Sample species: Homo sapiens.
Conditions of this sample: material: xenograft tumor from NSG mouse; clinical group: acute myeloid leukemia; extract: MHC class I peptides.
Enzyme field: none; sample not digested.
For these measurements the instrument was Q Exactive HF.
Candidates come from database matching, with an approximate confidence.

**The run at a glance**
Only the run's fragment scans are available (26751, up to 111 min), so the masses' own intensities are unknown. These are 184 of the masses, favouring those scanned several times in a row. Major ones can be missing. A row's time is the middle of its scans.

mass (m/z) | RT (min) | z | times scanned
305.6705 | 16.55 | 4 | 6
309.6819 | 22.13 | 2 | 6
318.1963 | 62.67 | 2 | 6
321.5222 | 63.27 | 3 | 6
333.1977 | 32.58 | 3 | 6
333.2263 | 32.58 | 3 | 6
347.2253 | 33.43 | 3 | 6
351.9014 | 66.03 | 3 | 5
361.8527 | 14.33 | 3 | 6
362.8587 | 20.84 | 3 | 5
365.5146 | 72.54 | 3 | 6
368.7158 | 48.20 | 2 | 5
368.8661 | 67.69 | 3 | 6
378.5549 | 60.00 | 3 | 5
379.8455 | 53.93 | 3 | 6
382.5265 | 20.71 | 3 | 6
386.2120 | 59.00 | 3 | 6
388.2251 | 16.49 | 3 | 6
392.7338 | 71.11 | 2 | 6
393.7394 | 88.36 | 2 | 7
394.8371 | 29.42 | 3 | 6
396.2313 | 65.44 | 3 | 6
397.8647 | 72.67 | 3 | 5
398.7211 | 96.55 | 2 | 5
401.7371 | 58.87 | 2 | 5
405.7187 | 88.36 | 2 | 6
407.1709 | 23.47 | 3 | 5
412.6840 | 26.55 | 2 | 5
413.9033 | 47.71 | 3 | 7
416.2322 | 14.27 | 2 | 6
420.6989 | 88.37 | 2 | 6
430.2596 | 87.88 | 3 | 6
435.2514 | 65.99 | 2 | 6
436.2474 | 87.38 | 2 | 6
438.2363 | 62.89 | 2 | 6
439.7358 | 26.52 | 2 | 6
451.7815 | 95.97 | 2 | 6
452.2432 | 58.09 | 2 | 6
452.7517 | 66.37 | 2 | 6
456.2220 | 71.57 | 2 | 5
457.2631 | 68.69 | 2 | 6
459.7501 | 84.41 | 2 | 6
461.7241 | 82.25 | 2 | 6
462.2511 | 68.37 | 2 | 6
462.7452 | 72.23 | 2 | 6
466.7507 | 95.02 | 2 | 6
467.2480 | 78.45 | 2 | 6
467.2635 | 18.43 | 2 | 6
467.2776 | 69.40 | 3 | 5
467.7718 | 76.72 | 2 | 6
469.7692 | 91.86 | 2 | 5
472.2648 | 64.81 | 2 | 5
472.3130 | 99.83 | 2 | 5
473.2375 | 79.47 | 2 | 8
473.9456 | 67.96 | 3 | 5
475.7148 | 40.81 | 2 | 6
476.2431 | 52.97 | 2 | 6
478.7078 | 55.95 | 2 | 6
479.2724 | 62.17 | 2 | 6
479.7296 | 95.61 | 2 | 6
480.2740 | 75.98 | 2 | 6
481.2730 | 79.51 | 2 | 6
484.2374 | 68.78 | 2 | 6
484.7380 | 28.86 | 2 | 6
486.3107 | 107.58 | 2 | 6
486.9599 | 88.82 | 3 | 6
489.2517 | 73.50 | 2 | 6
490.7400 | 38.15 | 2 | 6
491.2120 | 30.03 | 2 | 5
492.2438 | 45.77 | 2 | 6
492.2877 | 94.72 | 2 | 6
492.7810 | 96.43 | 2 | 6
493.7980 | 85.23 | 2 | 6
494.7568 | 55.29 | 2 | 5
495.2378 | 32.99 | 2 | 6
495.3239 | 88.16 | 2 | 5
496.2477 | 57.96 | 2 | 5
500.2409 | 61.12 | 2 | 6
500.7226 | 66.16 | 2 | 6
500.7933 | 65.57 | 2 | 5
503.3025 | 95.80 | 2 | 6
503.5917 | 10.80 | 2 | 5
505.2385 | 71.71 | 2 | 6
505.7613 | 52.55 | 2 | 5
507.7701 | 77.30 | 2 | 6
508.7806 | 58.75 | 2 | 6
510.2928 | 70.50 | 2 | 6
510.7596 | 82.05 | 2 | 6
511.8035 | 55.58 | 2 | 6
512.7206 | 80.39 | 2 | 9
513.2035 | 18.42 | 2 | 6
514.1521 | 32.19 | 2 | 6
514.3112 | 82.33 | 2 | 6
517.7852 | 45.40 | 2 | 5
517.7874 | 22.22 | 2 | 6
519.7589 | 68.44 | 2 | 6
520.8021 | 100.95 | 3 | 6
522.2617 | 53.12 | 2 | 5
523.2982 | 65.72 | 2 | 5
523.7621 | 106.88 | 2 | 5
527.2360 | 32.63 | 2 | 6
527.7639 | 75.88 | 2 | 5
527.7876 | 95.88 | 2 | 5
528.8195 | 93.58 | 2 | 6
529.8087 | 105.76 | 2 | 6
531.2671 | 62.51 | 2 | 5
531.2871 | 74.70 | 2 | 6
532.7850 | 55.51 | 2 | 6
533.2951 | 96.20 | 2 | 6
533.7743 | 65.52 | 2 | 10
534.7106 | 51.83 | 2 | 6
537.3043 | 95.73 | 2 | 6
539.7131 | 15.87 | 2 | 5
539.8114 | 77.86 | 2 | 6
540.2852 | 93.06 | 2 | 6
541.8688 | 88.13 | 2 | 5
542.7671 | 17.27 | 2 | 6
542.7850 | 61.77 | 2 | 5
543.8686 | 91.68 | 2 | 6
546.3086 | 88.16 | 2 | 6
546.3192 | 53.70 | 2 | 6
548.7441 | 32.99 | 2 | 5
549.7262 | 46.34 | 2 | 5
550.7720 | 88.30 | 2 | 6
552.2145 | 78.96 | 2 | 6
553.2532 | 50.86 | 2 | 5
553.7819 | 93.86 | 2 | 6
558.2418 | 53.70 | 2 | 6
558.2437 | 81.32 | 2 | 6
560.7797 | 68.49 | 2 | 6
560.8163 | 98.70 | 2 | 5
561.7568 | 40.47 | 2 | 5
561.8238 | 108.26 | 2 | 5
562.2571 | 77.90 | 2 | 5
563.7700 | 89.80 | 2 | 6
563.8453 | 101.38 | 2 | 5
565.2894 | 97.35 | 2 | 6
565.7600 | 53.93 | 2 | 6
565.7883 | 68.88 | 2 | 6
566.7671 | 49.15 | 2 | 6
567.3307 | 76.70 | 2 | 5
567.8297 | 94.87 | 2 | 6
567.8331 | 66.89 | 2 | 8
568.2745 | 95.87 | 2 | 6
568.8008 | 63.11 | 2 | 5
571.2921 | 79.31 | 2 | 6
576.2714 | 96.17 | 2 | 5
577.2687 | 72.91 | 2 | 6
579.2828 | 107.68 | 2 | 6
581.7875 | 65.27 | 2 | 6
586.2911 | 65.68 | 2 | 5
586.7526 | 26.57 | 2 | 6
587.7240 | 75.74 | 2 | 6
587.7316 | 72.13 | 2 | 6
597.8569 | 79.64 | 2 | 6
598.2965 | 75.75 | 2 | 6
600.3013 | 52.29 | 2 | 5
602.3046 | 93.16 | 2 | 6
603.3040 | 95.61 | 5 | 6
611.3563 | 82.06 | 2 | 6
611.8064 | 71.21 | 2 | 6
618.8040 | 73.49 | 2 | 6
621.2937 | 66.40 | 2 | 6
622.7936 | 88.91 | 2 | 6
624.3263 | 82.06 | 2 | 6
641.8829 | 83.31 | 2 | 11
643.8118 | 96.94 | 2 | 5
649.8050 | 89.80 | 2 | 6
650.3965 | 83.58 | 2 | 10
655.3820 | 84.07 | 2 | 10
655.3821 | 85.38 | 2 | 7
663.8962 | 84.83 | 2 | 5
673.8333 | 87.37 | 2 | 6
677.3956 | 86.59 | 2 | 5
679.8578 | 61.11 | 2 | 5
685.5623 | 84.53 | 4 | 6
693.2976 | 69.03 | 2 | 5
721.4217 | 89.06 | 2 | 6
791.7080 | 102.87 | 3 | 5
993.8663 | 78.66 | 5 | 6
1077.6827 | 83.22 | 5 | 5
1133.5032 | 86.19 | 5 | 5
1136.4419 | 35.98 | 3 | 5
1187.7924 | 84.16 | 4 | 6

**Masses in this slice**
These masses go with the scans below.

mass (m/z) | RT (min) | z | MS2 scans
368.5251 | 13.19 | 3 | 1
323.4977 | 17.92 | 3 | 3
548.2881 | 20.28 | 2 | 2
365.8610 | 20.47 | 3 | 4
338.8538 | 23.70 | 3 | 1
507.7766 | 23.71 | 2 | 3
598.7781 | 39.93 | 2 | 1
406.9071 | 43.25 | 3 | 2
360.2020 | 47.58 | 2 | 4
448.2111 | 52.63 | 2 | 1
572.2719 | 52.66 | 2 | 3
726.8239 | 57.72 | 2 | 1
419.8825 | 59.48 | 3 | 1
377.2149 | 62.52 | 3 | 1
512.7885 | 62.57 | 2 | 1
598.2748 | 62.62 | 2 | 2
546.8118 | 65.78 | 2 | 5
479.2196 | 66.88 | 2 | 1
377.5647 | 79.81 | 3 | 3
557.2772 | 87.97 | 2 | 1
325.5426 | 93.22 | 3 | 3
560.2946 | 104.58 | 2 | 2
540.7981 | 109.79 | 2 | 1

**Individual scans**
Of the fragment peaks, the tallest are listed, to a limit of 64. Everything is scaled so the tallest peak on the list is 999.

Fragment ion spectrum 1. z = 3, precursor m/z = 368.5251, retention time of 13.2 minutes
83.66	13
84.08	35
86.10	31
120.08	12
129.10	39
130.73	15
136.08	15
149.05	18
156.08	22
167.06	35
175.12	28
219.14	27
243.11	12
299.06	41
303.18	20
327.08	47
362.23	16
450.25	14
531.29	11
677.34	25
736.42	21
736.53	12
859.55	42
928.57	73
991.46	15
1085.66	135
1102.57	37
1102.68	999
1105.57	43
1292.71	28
Candidates:
1. YRNKDALSH (90%)
Labelled peaks: 84.08 -> immonium K-NH3; 86.10 -> immonium L/I; 677.34 -> b5; 156.08 -> y1; 136.08 -> immonium Y; 243.11 -> y2

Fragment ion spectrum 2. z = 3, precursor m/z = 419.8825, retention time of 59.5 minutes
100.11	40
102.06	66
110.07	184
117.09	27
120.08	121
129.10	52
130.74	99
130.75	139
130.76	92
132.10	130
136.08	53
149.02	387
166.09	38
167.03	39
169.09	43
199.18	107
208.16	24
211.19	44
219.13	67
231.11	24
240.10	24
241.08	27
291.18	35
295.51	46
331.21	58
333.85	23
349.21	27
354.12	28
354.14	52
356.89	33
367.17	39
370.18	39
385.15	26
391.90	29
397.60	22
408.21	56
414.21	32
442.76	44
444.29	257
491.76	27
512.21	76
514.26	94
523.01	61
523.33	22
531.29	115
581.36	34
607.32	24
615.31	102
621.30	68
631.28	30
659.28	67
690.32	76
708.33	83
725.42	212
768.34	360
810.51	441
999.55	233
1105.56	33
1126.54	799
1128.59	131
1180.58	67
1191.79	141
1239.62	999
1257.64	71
Candidates:
1. EEDRFHGVRL (99%)
Labelled peaks: 1126.54 -> b9; 444.29 -> y4; 999.55 -> y8; 110.07 -> immonium H; 1128.59 -> y9; 132.10 -> y1; 120.08 -> immonium F; 512.21 -> b4-H2O; 1257.64 -> precursor; 659.28 -> b5-H2O; 102.06 -> a1; 295.51 -> y7+++; 442.76 -> y7++; 291.18 -> y5++; 581.36 -> y5; 491.76 -> y8-NH3++; 241.08 -> b2-H2O; 333.85 -> y8+++

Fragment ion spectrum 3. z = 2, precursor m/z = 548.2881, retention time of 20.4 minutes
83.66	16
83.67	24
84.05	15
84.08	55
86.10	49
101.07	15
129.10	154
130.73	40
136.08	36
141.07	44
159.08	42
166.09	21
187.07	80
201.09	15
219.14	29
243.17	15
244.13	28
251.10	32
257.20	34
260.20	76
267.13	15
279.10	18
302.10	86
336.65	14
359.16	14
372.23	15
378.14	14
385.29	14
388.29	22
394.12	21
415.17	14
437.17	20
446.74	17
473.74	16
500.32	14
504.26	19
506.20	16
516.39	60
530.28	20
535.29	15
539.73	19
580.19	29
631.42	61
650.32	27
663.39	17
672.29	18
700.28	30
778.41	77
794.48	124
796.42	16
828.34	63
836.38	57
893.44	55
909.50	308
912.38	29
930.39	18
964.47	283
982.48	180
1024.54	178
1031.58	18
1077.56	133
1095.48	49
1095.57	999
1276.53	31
Candidates:
1. ADDYDKKKL (99%)
Labelled peaks: 1095.57 -> precursor; 909.50 -> y7; 964.47 -> b8; 1024.54 -> y8; 794.48 -> y6; 302.10 -> b3; 187.07 -> b2; 260.20 -> y2; 631.42 -> y5; 516.39 -> y4; 836.38 -> b7; 84.08 -> immonium K-NH3; 86.10 -> immonium L/I; 159.08 -> a2; 136.08 -> immonium Y; 580.19 -> b5; 388.29 -> y3; 394.12 -> int. DDY; 504.26 -> y8-NH3++; 446.74 -> y7-NH3++; 473.74 -> b8-H2O++; 535.29 -> int. YDKK; 372.23 -> int. DKK; 243.17 -> y2-NH3; 500.32 -> int. DKKK; 385.29 -> int. KKK

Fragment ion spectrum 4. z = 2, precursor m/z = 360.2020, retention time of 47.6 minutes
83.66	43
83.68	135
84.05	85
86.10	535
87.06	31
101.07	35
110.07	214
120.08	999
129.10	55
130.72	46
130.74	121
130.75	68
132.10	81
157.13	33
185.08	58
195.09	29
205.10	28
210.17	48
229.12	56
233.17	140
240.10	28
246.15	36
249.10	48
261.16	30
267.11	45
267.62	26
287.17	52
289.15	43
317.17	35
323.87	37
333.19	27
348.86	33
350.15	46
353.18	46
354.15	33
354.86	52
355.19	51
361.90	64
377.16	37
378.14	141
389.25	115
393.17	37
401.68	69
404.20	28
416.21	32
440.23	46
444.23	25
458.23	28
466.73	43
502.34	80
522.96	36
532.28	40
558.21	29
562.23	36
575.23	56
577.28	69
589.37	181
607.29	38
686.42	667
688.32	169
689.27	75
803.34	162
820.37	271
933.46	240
Candidates: unidentified

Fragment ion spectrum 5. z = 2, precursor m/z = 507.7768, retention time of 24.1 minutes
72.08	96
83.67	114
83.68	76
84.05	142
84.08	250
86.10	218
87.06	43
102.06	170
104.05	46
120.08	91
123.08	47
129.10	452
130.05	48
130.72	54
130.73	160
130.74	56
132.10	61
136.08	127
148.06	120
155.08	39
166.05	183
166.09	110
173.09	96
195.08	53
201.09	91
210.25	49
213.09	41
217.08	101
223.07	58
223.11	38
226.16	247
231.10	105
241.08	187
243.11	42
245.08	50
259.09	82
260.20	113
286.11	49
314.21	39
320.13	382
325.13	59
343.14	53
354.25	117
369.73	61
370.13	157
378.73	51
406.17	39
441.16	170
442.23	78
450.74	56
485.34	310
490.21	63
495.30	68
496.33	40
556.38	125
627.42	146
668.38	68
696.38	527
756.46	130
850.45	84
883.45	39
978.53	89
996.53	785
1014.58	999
Candidates:
1. EEEAAPKKI (99%)
Labelled peaks: 485.34 -> y4; 84.08 -> immonium K-NH3; 86.10 -> immonium L/I; 241.08 -> b2-H2O; 102.06 -> a1; 441.16 -> b4-H2O; 370.13 -> b3-H2O; 627.42 -> y6; 84.05 -> immonium E-H2O; 756.46 -> y7; 556.38 -> y5; 354.25 -> int. PKK; 260.20 -> y2; 231.10 -> a2; 259.09 -> b2; 442.23 -> b8++; 369.73 -> y7-H2O++; 132.10 -> y1; 378.73 -> y7++; 314.21 -> y6++; 883.45 -> b8
Looks chimeric with: GRAPISNPGM[Oxidation] [z=2] - 166.05 -> y1; 223.07 -> y2; 320.13 -> y3; 495.30 -> b5; 696.38 -> b7; 850.45 -> b9

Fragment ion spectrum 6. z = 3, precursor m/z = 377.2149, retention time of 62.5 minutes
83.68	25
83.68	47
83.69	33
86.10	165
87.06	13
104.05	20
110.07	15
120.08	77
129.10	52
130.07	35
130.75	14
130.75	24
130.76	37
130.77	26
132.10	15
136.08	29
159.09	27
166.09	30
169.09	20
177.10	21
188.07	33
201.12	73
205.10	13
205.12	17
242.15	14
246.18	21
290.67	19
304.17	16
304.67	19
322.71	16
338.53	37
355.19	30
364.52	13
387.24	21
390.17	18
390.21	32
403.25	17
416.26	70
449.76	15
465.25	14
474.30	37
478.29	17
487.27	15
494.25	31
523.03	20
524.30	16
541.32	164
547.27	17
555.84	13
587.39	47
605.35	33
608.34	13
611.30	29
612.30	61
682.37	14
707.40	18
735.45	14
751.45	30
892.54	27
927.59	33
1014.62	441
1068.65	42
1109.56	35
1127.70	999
Candidates: none found

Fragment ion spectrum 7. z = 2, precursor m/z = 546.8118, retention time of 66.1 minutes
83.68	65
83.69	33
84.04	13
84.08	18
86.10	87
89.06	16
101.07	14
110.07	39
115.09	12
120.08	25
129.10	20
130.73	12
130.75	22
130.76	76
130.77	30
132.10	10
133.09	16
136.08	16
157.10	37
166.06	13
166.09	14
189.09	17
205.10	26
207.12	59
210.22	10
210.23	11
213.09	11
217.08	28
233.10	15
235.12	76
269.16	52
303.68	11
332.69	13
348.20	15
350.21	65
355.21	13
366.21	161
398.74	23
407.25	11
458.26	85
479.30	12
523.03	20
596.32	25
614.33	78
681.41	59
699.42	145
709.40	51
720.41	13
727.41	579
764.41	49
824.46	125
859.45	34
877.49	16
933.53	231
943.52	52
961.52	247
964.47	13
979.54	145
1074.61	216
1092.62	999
Candidates: no peptide assigned

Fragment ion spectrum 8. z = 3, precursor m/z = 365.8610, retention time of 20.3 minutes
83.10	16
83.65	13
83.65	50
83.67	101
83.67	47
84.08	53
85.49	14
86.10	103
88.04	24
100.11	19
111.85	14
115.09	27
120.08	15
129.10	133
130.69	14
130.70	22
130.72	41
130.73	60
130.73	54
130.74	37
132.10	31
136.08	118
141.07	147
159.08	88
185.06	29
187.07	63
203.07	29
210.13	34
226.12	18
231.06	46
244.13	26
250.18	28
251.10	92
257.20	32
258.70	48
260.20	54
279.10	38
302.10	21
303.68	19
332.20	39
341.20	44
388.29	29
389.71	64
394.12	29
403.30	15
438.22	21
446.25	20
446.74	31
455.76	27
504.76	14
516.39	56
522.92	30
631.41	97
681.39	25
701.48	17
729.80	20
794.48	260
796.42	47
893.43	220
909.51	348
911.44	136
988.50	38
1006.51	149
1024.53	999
The same neutral mass as scan 3, in a different charge state and at about the same time. Shared peaks include scan 3's b3, y2, y3, y4, y5, y6, y7 and y8.
Candidates:
1. ADDYDKKKL (99%)
Labelled peaks: 1024.53 -> y8; 909.51 -> y7; 794.48 -> y6; 136.08 -> immonium Y; 86.10 -> immonium L/I; 631.41 -> y5; 251.10 -> int. DY-CO; 159.08 -> a2; 187.07 -> b2; 516.39 -> y4; 260.20 -> y2; 84.08 -> immonium K-NH3; 258.70 -> y4++; 231.06 -> int. DD; 279.10 -> int. DY; 257.20 -> int. KK; 446.74 -> y7-NH3++; 132.10 -> y1; 203.07 -> int. DD-CO; 394.12 -> int. DDY; 388.29 -> y3; 250.18 -> y4-NH3++; 244.13 -> int. DK; 88.04 -> immonium D; 302.10 -> b3; 446.25 -> y7-H2O++

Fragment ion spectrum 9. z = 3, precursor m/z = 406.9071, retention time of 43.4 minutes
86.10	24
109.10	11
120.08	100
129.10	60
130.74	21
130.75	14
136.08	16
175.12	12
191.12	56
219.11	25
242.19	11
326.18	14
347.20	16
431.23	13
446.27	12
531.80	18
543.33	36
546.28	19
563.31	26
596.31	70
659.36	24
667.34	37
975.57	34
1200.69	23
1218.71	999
Candidates:
1. SRYRLPVATR (90%)
Labelled peaks: 1218.71 -> precursor; 543.33 -> y5; 975.57 -> y8; 563.31 -> b4; 659.36 -> b5-NH3; 86.10 -> immonium L/I; 546.28 -> b4-NH3; 136.08 -> immonium Y; 347.20 -> y3; 446.27 -> y4; 175.12 -> y1

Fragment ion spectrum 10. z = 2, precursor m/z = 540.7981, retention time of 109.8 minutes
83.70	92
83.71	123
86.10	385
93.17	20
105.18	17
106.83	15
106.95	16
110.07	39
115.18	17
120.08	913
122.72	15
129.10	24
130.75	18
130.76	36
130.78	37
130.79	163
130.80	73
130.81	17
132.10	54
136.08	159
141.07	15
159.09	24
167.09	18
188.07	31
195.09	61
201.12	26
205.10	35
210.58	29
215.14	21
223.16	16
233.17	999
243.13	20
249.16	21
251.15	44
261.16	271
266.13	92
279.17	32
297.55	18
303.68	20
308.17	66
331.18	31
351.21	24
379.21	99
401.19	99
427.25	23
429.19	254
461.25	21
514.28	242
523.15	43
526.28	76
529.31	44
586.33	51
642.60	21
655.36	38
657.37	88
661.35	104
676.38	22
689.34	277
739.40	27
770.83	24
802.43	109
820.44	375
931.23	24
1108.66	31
Candidates:
1. FLYAGHIFL (99%)
Labelled peaks: 233.17 -> a2; 120.08 -> immonium F; 86.10 -> immonium L/I; 820.44 -> y7; 689.34 -> b6; 261.16 -> b2; 429.19 -> int. YAGH; 136.08 -> immonium Y; 802.43 -> b7; 661.35 -> a6; 379.21 -> int. AGHI; 266.13 -> int. AGH; 657.37 -> y6; 308.17 -> int. GHI; 195.09 -> int. GH; 132.10 -> y1; 586.33 -> y5; 529.31 -> y4; 251.15 -> int. HI; 110.07 -> immonium H; 279.17 -> y2; 167.09 -> int. GH-CO; 223.16 -> int. HI-CO

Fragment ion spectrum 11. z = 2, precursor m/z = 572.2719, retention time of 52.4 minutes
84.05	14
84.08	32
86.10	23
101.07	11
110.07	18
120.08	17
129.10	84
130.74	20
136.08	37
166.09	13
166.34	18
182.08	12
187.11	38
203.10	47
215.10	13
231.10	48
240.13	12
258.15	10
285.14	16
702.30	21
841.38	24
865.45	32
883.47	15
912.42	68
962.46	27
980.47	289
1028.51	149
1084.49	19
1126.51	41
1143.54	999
Candidates:
1. DVARFCNRY (99%)
Labelled peaks: 1143.54 -> precursor; 1028.51 -> y8; 912.42 -> y7-NH3; 187.11 -> a2; 136.08 -> immonium Y; 962.46 -> b8; 841.38 -> y6-NH3; 702.30 -> y5; 120.08 -> immonium F; 215.10 -> b2; 182.08 -> y1; 258.15 -> a3

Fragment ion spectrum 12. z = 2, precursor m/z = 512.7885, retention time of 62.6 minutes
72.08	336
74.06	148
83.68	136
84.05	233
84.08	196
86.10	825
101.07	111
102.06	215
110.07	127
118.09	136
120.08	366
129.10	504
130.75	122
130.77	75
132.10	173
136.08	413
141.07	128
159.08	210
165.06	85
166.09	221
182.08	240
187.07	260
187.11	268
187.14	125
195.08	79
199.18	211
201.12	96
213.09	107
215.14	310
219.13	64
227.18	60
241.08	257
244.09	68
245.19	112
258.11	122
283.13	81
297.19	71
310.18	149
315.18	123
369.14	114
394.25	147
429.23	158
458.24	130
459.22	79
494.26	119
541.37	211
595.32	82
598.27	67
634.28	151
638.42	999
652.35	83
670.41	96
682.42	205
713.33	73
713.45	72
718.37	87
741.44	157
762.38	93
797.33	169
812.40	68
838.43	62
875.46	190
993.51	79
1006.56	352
Candidates:
1. QEEPPAKLL (99%)
Labelled peaks: 638.42 -> y6; 86.10 -> immonium L/I; 241.08 -> b2-NH3; 84.05 -> immonium E-H2O; 102.06 -> immonium E; 541.37 -> y5; 84.08 -> immonium K-NH3; 875.46 -> b8-H2O; 132.10 -> y1; 634.28 -> b6-H2O; 394.25 -> int. PPAK; 258.11 -> b2; 369.14 -> b3-H2O; 245.19 -> y2; 101.07 -> a1; 762.38 -> b7-H2O; 297.19 -> int. PAK; 227.18 -> y2-H2O

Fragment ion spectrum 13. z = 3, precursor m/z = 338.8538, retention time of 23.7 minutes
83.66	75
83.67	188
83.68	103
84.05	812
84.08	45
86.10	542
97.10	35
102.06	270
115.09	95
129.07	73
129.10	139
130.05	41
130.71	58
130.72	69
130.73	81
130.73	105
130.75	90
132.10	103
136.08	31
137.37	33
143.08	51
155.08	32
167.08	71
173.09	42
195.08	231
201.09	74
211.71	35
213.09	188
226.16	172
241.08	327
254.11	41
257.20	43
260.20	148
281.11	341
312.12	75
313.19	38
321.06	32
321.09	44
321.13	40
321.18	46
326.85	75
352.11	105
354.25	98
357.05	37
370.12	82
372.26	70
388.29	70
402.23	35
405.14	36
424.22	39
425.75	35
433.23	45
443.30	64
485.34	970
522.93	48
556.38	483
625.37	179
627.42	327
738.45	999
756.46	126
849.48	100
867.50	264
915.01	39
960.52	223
The same neutral mass as scan 5, in a different charge state and at about the same time. Shared peaks include scan 5's y1, y2, y4, y5, y6 and y7.
Candidates:
1. EEEAAPKKI (99%)
Labelled peaks: 738.45 -> y7-H2O; 485.34 -> y4; 84.05 -> immonium E-H2O; 86.10 -> immonium L/I; 556.38 -> y5; 627.42 -> y6; 241.08 -> b2-H2O; 102.06 -> a1; 867.50 -> y8-H2O; 226.16 -> int. PK; 260.20 -> y2; 756.46 -> y7; 132.10 -> y1; 354.25 -> int. PKK; 115.09 -> int. AA-CO; 370.12 -> b3-H2O; 201.09 -> int. EA; 388.29 -> y3; 143.08 -> int. AA; 433.23 -> b8-H2O++; 84.08 -> immonium K-NH3; 257.20 -> int. KK; 173.09 -> int. EA-CO

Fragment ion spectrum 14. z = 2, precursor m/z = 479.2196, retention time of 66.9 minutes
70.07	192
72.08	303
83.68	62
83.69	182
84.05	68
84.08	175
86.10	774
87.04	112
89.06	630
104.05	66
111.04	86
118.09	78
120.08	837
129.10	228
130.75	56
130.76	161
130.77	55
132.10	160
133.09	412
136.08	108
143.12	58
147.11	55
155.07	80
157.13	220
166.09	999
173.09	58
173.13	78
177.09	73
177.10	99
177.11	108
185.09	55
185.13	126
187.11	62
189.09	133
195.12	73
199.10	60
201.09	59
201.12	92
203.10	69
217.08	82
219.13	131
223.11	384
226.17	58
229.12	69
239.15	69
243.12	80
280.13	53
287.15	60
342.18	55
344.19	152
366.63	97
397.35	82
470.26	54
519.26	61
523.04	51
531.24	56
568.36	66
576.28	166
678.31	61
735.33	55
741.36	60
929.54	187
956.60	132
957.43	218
Candidates:
1. SEKGEFGGF (99%)
Labelled peaks: 166.09 -> y1; 120.08 -> immonium F; 223.11 -> y2; 957.43 -> precursor; 84.08 -> immonium K-NH3; 189.09 -> a2; 217.08 -> b2; 84.05 -> immonium E-H2O; 678.31 -> b6; 741.36 -> y7; 531.24 -> b5; 735.33 -> b7; 280.13 -> y3

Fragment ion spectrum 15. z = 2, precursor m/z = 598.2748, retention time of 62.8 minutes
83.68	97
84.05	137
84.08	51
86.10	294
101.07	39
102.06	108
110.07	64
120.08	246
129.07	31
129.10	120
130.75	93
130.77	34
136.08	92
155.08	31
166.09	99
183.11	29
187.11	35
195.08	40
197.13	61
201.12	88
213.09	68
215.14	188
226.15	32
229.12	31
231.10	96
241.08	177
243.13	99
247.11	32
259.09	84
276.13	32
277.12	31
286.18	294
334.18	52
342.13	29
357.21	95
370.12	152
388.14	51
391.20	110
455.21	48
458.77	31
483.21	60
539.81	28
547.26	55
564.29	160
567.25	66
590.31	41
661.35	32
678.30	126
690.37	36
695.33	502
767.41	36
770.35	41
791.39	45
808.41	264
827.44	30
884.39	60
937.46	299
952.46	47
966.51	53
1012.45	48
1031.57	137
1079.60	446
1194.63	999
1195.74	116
Candidates:
1. EEEIMRNQF (99%)
Labelled peaks: 695.33 -> y5; 937.46 -> y7; 86.10 -> immonium L/I; 808.41 -> y6; 120.08 -> immonium F; 215.14 -> int. EI-CO; 241.08 -> b2-H2O; 564.29 -> y4; 370.12 -> b3-H2O; 84.05 -> immonium E-H2O; 678.30 -> y5-NH3; 102.06 -> a1; 166.09 -> y1; 243.13 -> int. EI; 231.10 -> a2; 259.09 -> b2; 483.21 -> b4-H2O; 884.39 -> b7-H2O; 547.26 -> y4-NH3; 388.14 -> b3; 1012.45 -> b8-H2O; 791.39 -> y6-NH3; 770.35 -> b6-H2O; 101.07 -> immonium Q; 276.13 -> y2-H2O; 277.12 -> y2-NH3

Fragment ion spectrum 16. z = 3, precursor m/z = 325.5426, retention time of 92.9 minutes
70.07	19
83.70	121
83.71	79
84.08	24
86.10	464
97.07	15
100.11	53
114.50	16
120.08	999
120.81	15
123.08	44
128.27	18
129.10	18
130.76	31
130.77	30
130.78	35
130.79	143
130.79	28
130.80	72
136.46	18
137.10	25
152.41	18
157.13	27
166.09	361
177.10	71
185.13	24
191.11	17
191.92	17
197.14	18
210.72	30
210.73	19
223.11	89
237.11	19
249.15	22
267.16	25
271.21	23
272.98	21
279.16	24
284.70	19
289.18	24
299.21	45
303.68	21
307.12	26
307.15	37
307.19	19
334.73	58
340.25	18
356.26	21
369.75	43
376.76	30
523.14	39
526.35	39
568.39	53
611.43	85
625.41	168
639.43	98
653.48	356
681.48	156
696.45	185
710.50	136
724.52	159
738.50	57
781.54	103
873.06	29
Candidates:
1. KRLGLLAGF (95%)
Labelled peaks: 120.08 -> immonium F; 86.10 -> immonium L/I; 166.09 -> y1; 653.48 -> a6; 681.48 -> b6; 223.11 -> y2; 568.39 -> b5; 376.76 -> b7++; 157.13 -> int. LA-CO; 84.08 -> immonium K-NH3; 185.13 -> int. LA; 284.70 -> b5++

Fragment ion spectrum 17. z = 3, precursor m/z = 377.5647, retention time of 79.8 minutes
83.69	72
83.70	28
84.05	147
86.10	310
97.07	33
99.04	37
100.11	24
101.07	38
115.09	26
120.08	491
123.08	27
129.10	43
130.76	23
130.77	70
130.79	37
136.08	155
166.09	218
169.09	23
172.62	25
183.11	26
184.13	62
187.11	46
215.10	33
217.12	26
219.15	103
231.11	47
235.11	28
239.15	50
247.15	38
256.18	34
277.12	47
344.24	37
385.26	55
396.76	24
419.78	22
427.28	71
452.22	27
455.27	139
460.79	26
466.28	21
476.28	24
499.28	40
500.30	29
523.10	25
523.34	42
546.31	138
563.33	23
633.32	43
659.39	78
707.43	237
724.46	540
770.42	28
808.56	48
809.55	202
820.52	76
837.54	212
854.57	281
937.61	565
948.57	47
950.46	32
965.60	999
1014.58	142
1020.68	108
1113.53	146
Candidates:
1. VRAQIRLQF (99%)
Labelled peaks: 965.60 -> b8; 937.61 -> a8; 724.46 -> b6; 120.08 -> immonium F; 86.10 -> immonium L/I; 707.43 -> b6-NH3; 166.09 -> y1; 837.54 -> b7; 809.55 -> a7; 84.05 -> immonium Q-NH3; 1014.58 -> y8-NH3; 455.27 -> b4; 546.31 -> y4-NH3; 659.39 -> y5-NH3; 820.52 -> b7-NH3; 427.28 -> a4; 239.15 -> b2-NH3; 277.12 -> y2-NH3; 948.57 -> b8-NH3; 101.07 -> immonium Q; 256.18 -> b2; 563.33 -> y4

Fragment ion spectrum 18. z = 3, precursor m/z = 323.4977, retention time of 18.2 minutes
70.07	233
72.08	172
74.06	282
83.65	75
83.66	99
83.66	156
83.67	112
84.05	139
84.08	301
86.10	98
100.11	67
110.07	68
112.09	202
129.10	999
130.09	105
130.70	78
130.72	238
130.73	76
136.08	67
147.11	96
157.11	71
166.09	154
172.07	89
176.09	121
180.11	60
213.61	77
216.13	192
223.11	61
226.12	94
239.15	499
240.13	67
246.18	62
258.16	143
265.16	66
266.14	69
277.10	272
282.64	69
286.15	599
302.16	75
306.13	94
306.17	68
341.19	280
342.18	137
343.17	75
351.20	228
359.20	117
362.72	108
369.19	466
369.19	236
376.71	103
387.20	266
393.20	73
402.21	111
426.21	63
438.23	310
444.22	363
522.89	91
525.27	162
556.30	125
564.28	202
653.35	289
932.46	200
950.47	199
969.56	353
Candidates:
1. RETGSSKGF (99%)
Labelled peaks: 286.15 -> b2; 369.19 -> b3-H2O; 444.22 -> b4; 438.23 -> y4; 84.08 -> immonium K-NH3; 74.06 -> immonium T; 387.20 -> b3; 351.20 -> y3; 564.28 -> y6-H2O; 112.09 -> immonium R-NH3; 525.27 -> y5; 166.09 -> y1; 258.16 -> a2; 84.05 -> immonium E-H2O; 359.20 -> a3; 402.21 -> b8++; 213.61 -> b4-H2O++; 393.20 -> b8-H2O++; 282.64 -> y6-H2O++; 426.21 -> b4-H2O; 223.11 -> y2

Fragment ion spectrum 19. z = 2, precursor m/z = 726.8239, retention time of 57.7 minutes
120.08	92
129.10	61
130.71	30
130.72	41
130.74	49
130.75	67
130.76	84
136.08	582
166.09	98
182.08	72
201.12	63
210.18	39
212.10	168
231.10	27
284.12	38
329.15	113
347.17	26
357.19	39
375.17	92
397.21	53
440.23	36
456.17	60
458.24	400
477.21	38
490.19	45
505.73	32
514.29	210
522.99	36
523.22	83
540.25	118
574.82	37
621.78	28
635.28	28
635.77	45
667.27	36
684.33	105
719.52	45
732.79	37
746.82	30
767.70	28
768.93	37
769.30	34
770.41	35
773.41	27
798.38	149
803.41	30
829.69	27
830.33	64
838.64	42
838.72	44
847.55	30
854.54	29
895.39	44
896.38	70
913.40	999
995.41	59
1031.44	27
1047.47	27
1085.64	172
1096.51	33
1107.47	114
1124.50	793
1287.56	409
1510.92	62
Candidates:
1. REATPENDPNYF (99%)
Labelled peaks: 913.40 -> b8; 1124.50 -> b10; 136.08 -> immonium Y; 1287.56 -> b11; 458.24 -> b4; 212.10 -> int. PN; 798.38 -> b7; 540.25 -> y4; 1107.47 -> b10-NH3; 329.15 -> y2; 684.33 -> b6; 166.09 -> y1; 120.08 -> immonium F; 375.17 -> int. PNY; 523.22 -> y4-NH3; 896.38 -> b8-NH3; 456.17 -> int. PEND; 995.41 -> y8; 490.19 -> int. DPNY; 635.77 -> b11-NH3++; 895.39 -> b8-H2O; 357.19 -> b3; 440.23 -> b4-H2O; 667.27 -> int. PENDPN; 1096.51 -> a10; 505.73 -> b9++; 635.28 -> b11-H2O++

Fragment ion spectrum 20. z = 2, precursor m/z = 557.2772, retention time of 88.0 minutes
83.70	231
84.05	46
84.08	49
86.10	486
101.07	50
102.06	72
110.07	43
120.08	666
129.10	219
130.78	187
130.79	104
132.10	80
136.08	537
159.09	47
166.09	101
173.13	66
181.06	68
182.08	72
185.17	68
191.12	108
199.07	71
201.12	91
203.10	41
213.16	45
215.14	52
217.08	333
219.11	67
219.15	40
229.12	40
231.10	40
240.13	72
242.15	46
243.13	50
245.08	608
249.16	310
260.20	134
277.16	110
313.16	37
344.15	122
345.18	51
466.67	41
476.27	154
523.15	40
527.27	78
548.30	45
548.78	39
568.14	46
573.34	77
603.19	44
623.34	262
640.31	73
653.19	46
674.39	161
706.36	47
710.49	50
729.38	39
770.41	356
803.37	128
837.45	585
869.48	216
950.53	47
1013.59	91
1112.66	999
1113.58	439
Candidates:
1. DEVFFSEKI (99%)
Labelled peaks: 120.08 -> immonium F; 245.08 -> b2; 86.10 -> immonium L/I; 770.41 -> y6; 217.08 -> a2; 623.34 -> y5; 869.48 -> y7; 476.27 -> y4; 260.20 -> y2; 344.15 -> b3; 132.10 -> y1; 102.06 -> immonium E; 345.18 -> int. SEK; 84.08 -> immonium K-NH3; 84.05 -> immonium E-H2O

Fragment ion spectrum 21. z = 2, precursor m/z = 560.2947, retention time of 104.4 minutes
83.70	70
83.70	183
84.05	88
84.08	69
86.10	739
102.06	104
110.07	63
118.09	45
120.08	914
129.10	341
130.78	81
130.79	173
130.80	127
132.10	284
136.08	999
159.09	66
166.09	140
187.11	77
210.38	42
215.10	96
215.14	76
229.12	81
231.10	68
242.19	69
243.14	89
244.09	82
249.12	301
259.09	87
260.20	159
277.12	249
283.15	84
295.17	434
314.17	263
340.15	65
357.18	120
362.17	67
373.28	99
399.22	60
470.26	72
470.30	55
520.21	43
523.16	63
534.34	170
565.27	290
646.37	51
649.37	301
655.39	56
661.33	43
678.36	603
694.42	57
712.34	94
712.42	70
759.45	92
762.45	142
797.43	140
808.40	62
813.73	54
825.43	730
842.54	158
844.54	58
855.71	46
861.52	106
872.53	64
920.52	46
Candidates:
1. ELANHLFYL (90%)
Labelled peaks: 136.08 -> immonium Y; 120.08 -> immonium F; 86.10 -> immonium L/I; 825.43 -> b7; 678.36 -> b6; 295.17 -> y2; 565.27 -> b5; 132.10 -> y1; 314.17 -> b3; 797.43 -> a7; 102.06 -> a1; 243.14 -> b2; 84.05 -> immonium E-H2O; 215.14 -> a2; 110.07 -> immonium H; 808.40 -> b7-NH3; 661.33 -> b6-NH3

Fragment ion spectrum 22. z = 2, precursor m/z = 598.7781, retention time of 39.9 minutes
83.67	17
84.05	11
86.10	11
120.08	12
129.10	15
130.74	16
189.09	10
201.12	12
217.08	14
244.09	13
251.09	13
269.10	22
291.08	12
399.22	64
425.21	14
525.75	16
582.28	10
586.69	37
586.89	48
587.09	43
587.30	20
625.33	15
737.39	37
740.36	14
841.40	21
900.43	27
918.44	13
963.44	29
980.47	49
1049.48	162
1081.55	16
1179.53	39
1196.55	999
Candidates:
1. SENEQRRMF (90%)
Labelled peaks: 1196.55 -> precursor; 980.47 -> y7; 737.39 -> y5; 963.44 -> y7-NH3; 900.43 -> b7; 217.08 -> b2; 425.21 -> y6-NH3++; 120.08 -> immonium F; 84.05 -> immonium E-H2O; 189.09 -> a2

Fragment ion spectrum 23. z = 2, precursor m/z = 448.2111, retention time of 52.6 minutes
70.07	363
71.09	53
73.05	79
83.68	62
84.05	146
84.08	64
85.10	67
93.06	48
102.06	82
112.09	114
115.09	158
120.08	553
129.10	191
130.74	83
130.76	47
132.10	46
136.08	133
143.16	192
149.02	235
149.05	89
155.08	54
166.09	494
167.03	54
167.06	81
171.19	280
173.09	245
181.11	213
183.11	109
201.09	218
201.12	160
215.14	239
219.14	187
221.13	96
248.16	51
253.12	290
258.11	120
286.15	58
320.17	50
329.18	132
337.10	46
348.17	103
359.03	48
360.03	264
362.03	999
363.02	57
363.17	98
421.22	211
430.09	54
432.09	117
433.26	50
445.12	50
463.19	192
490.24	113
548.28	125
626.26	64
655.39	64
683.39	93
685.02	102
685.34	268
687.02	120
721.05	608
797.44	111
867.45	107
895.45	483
Candidates:
1. AEGVSAQSF (95%)
Labelled peaks: 120.08 -> immonium F; 166.09 -> y1; 253.12 -> y2; 173.09 -> a2; 201.09 -> b2; 84.05 -> immonium E-H2O; 258.11 -> b3; 363.17 -> y3-H2O; 102.06 -> immonium E

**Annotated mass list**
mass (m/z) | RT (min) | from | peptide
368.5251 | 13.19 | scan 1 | YRNKDALSH
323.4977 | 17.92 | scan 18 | RETGSSKGF
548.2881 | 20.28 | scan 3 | ADDYDKKKL
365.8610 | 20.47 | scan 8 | ADDYDKKKL
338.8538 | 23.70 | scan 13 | EEEAAPKKI
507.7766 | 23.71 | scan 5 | EEEAAPKKI
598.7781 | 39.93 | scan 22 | SENEQRRMF
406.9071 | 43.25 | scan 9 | SRYRLPVATR
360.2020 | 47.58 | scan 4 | no label
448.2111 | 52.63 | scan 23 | AEGVSAQSF
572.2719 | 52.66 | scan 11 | DVARFCNRY
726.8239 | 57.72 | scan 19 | REATPENDPNYF
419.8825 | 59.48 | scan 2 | EEDRFHGVRL
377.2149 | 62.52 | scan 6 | no label
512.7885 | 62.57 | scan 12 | QEEPPAKLL
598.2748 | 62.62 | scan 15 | EEEIMRNQF
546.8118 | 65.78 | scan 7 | no label
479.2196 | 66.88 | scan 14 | SEKGEFGGF
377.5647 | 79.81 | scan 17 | VRAQIRLQF
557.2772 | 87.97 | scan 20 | DEVFFSEKI
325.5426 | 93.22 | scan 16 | KRLGLLAGF
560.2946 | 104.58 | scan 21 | ELANHLFYL
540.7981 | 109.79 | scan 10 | FLYAGHIFL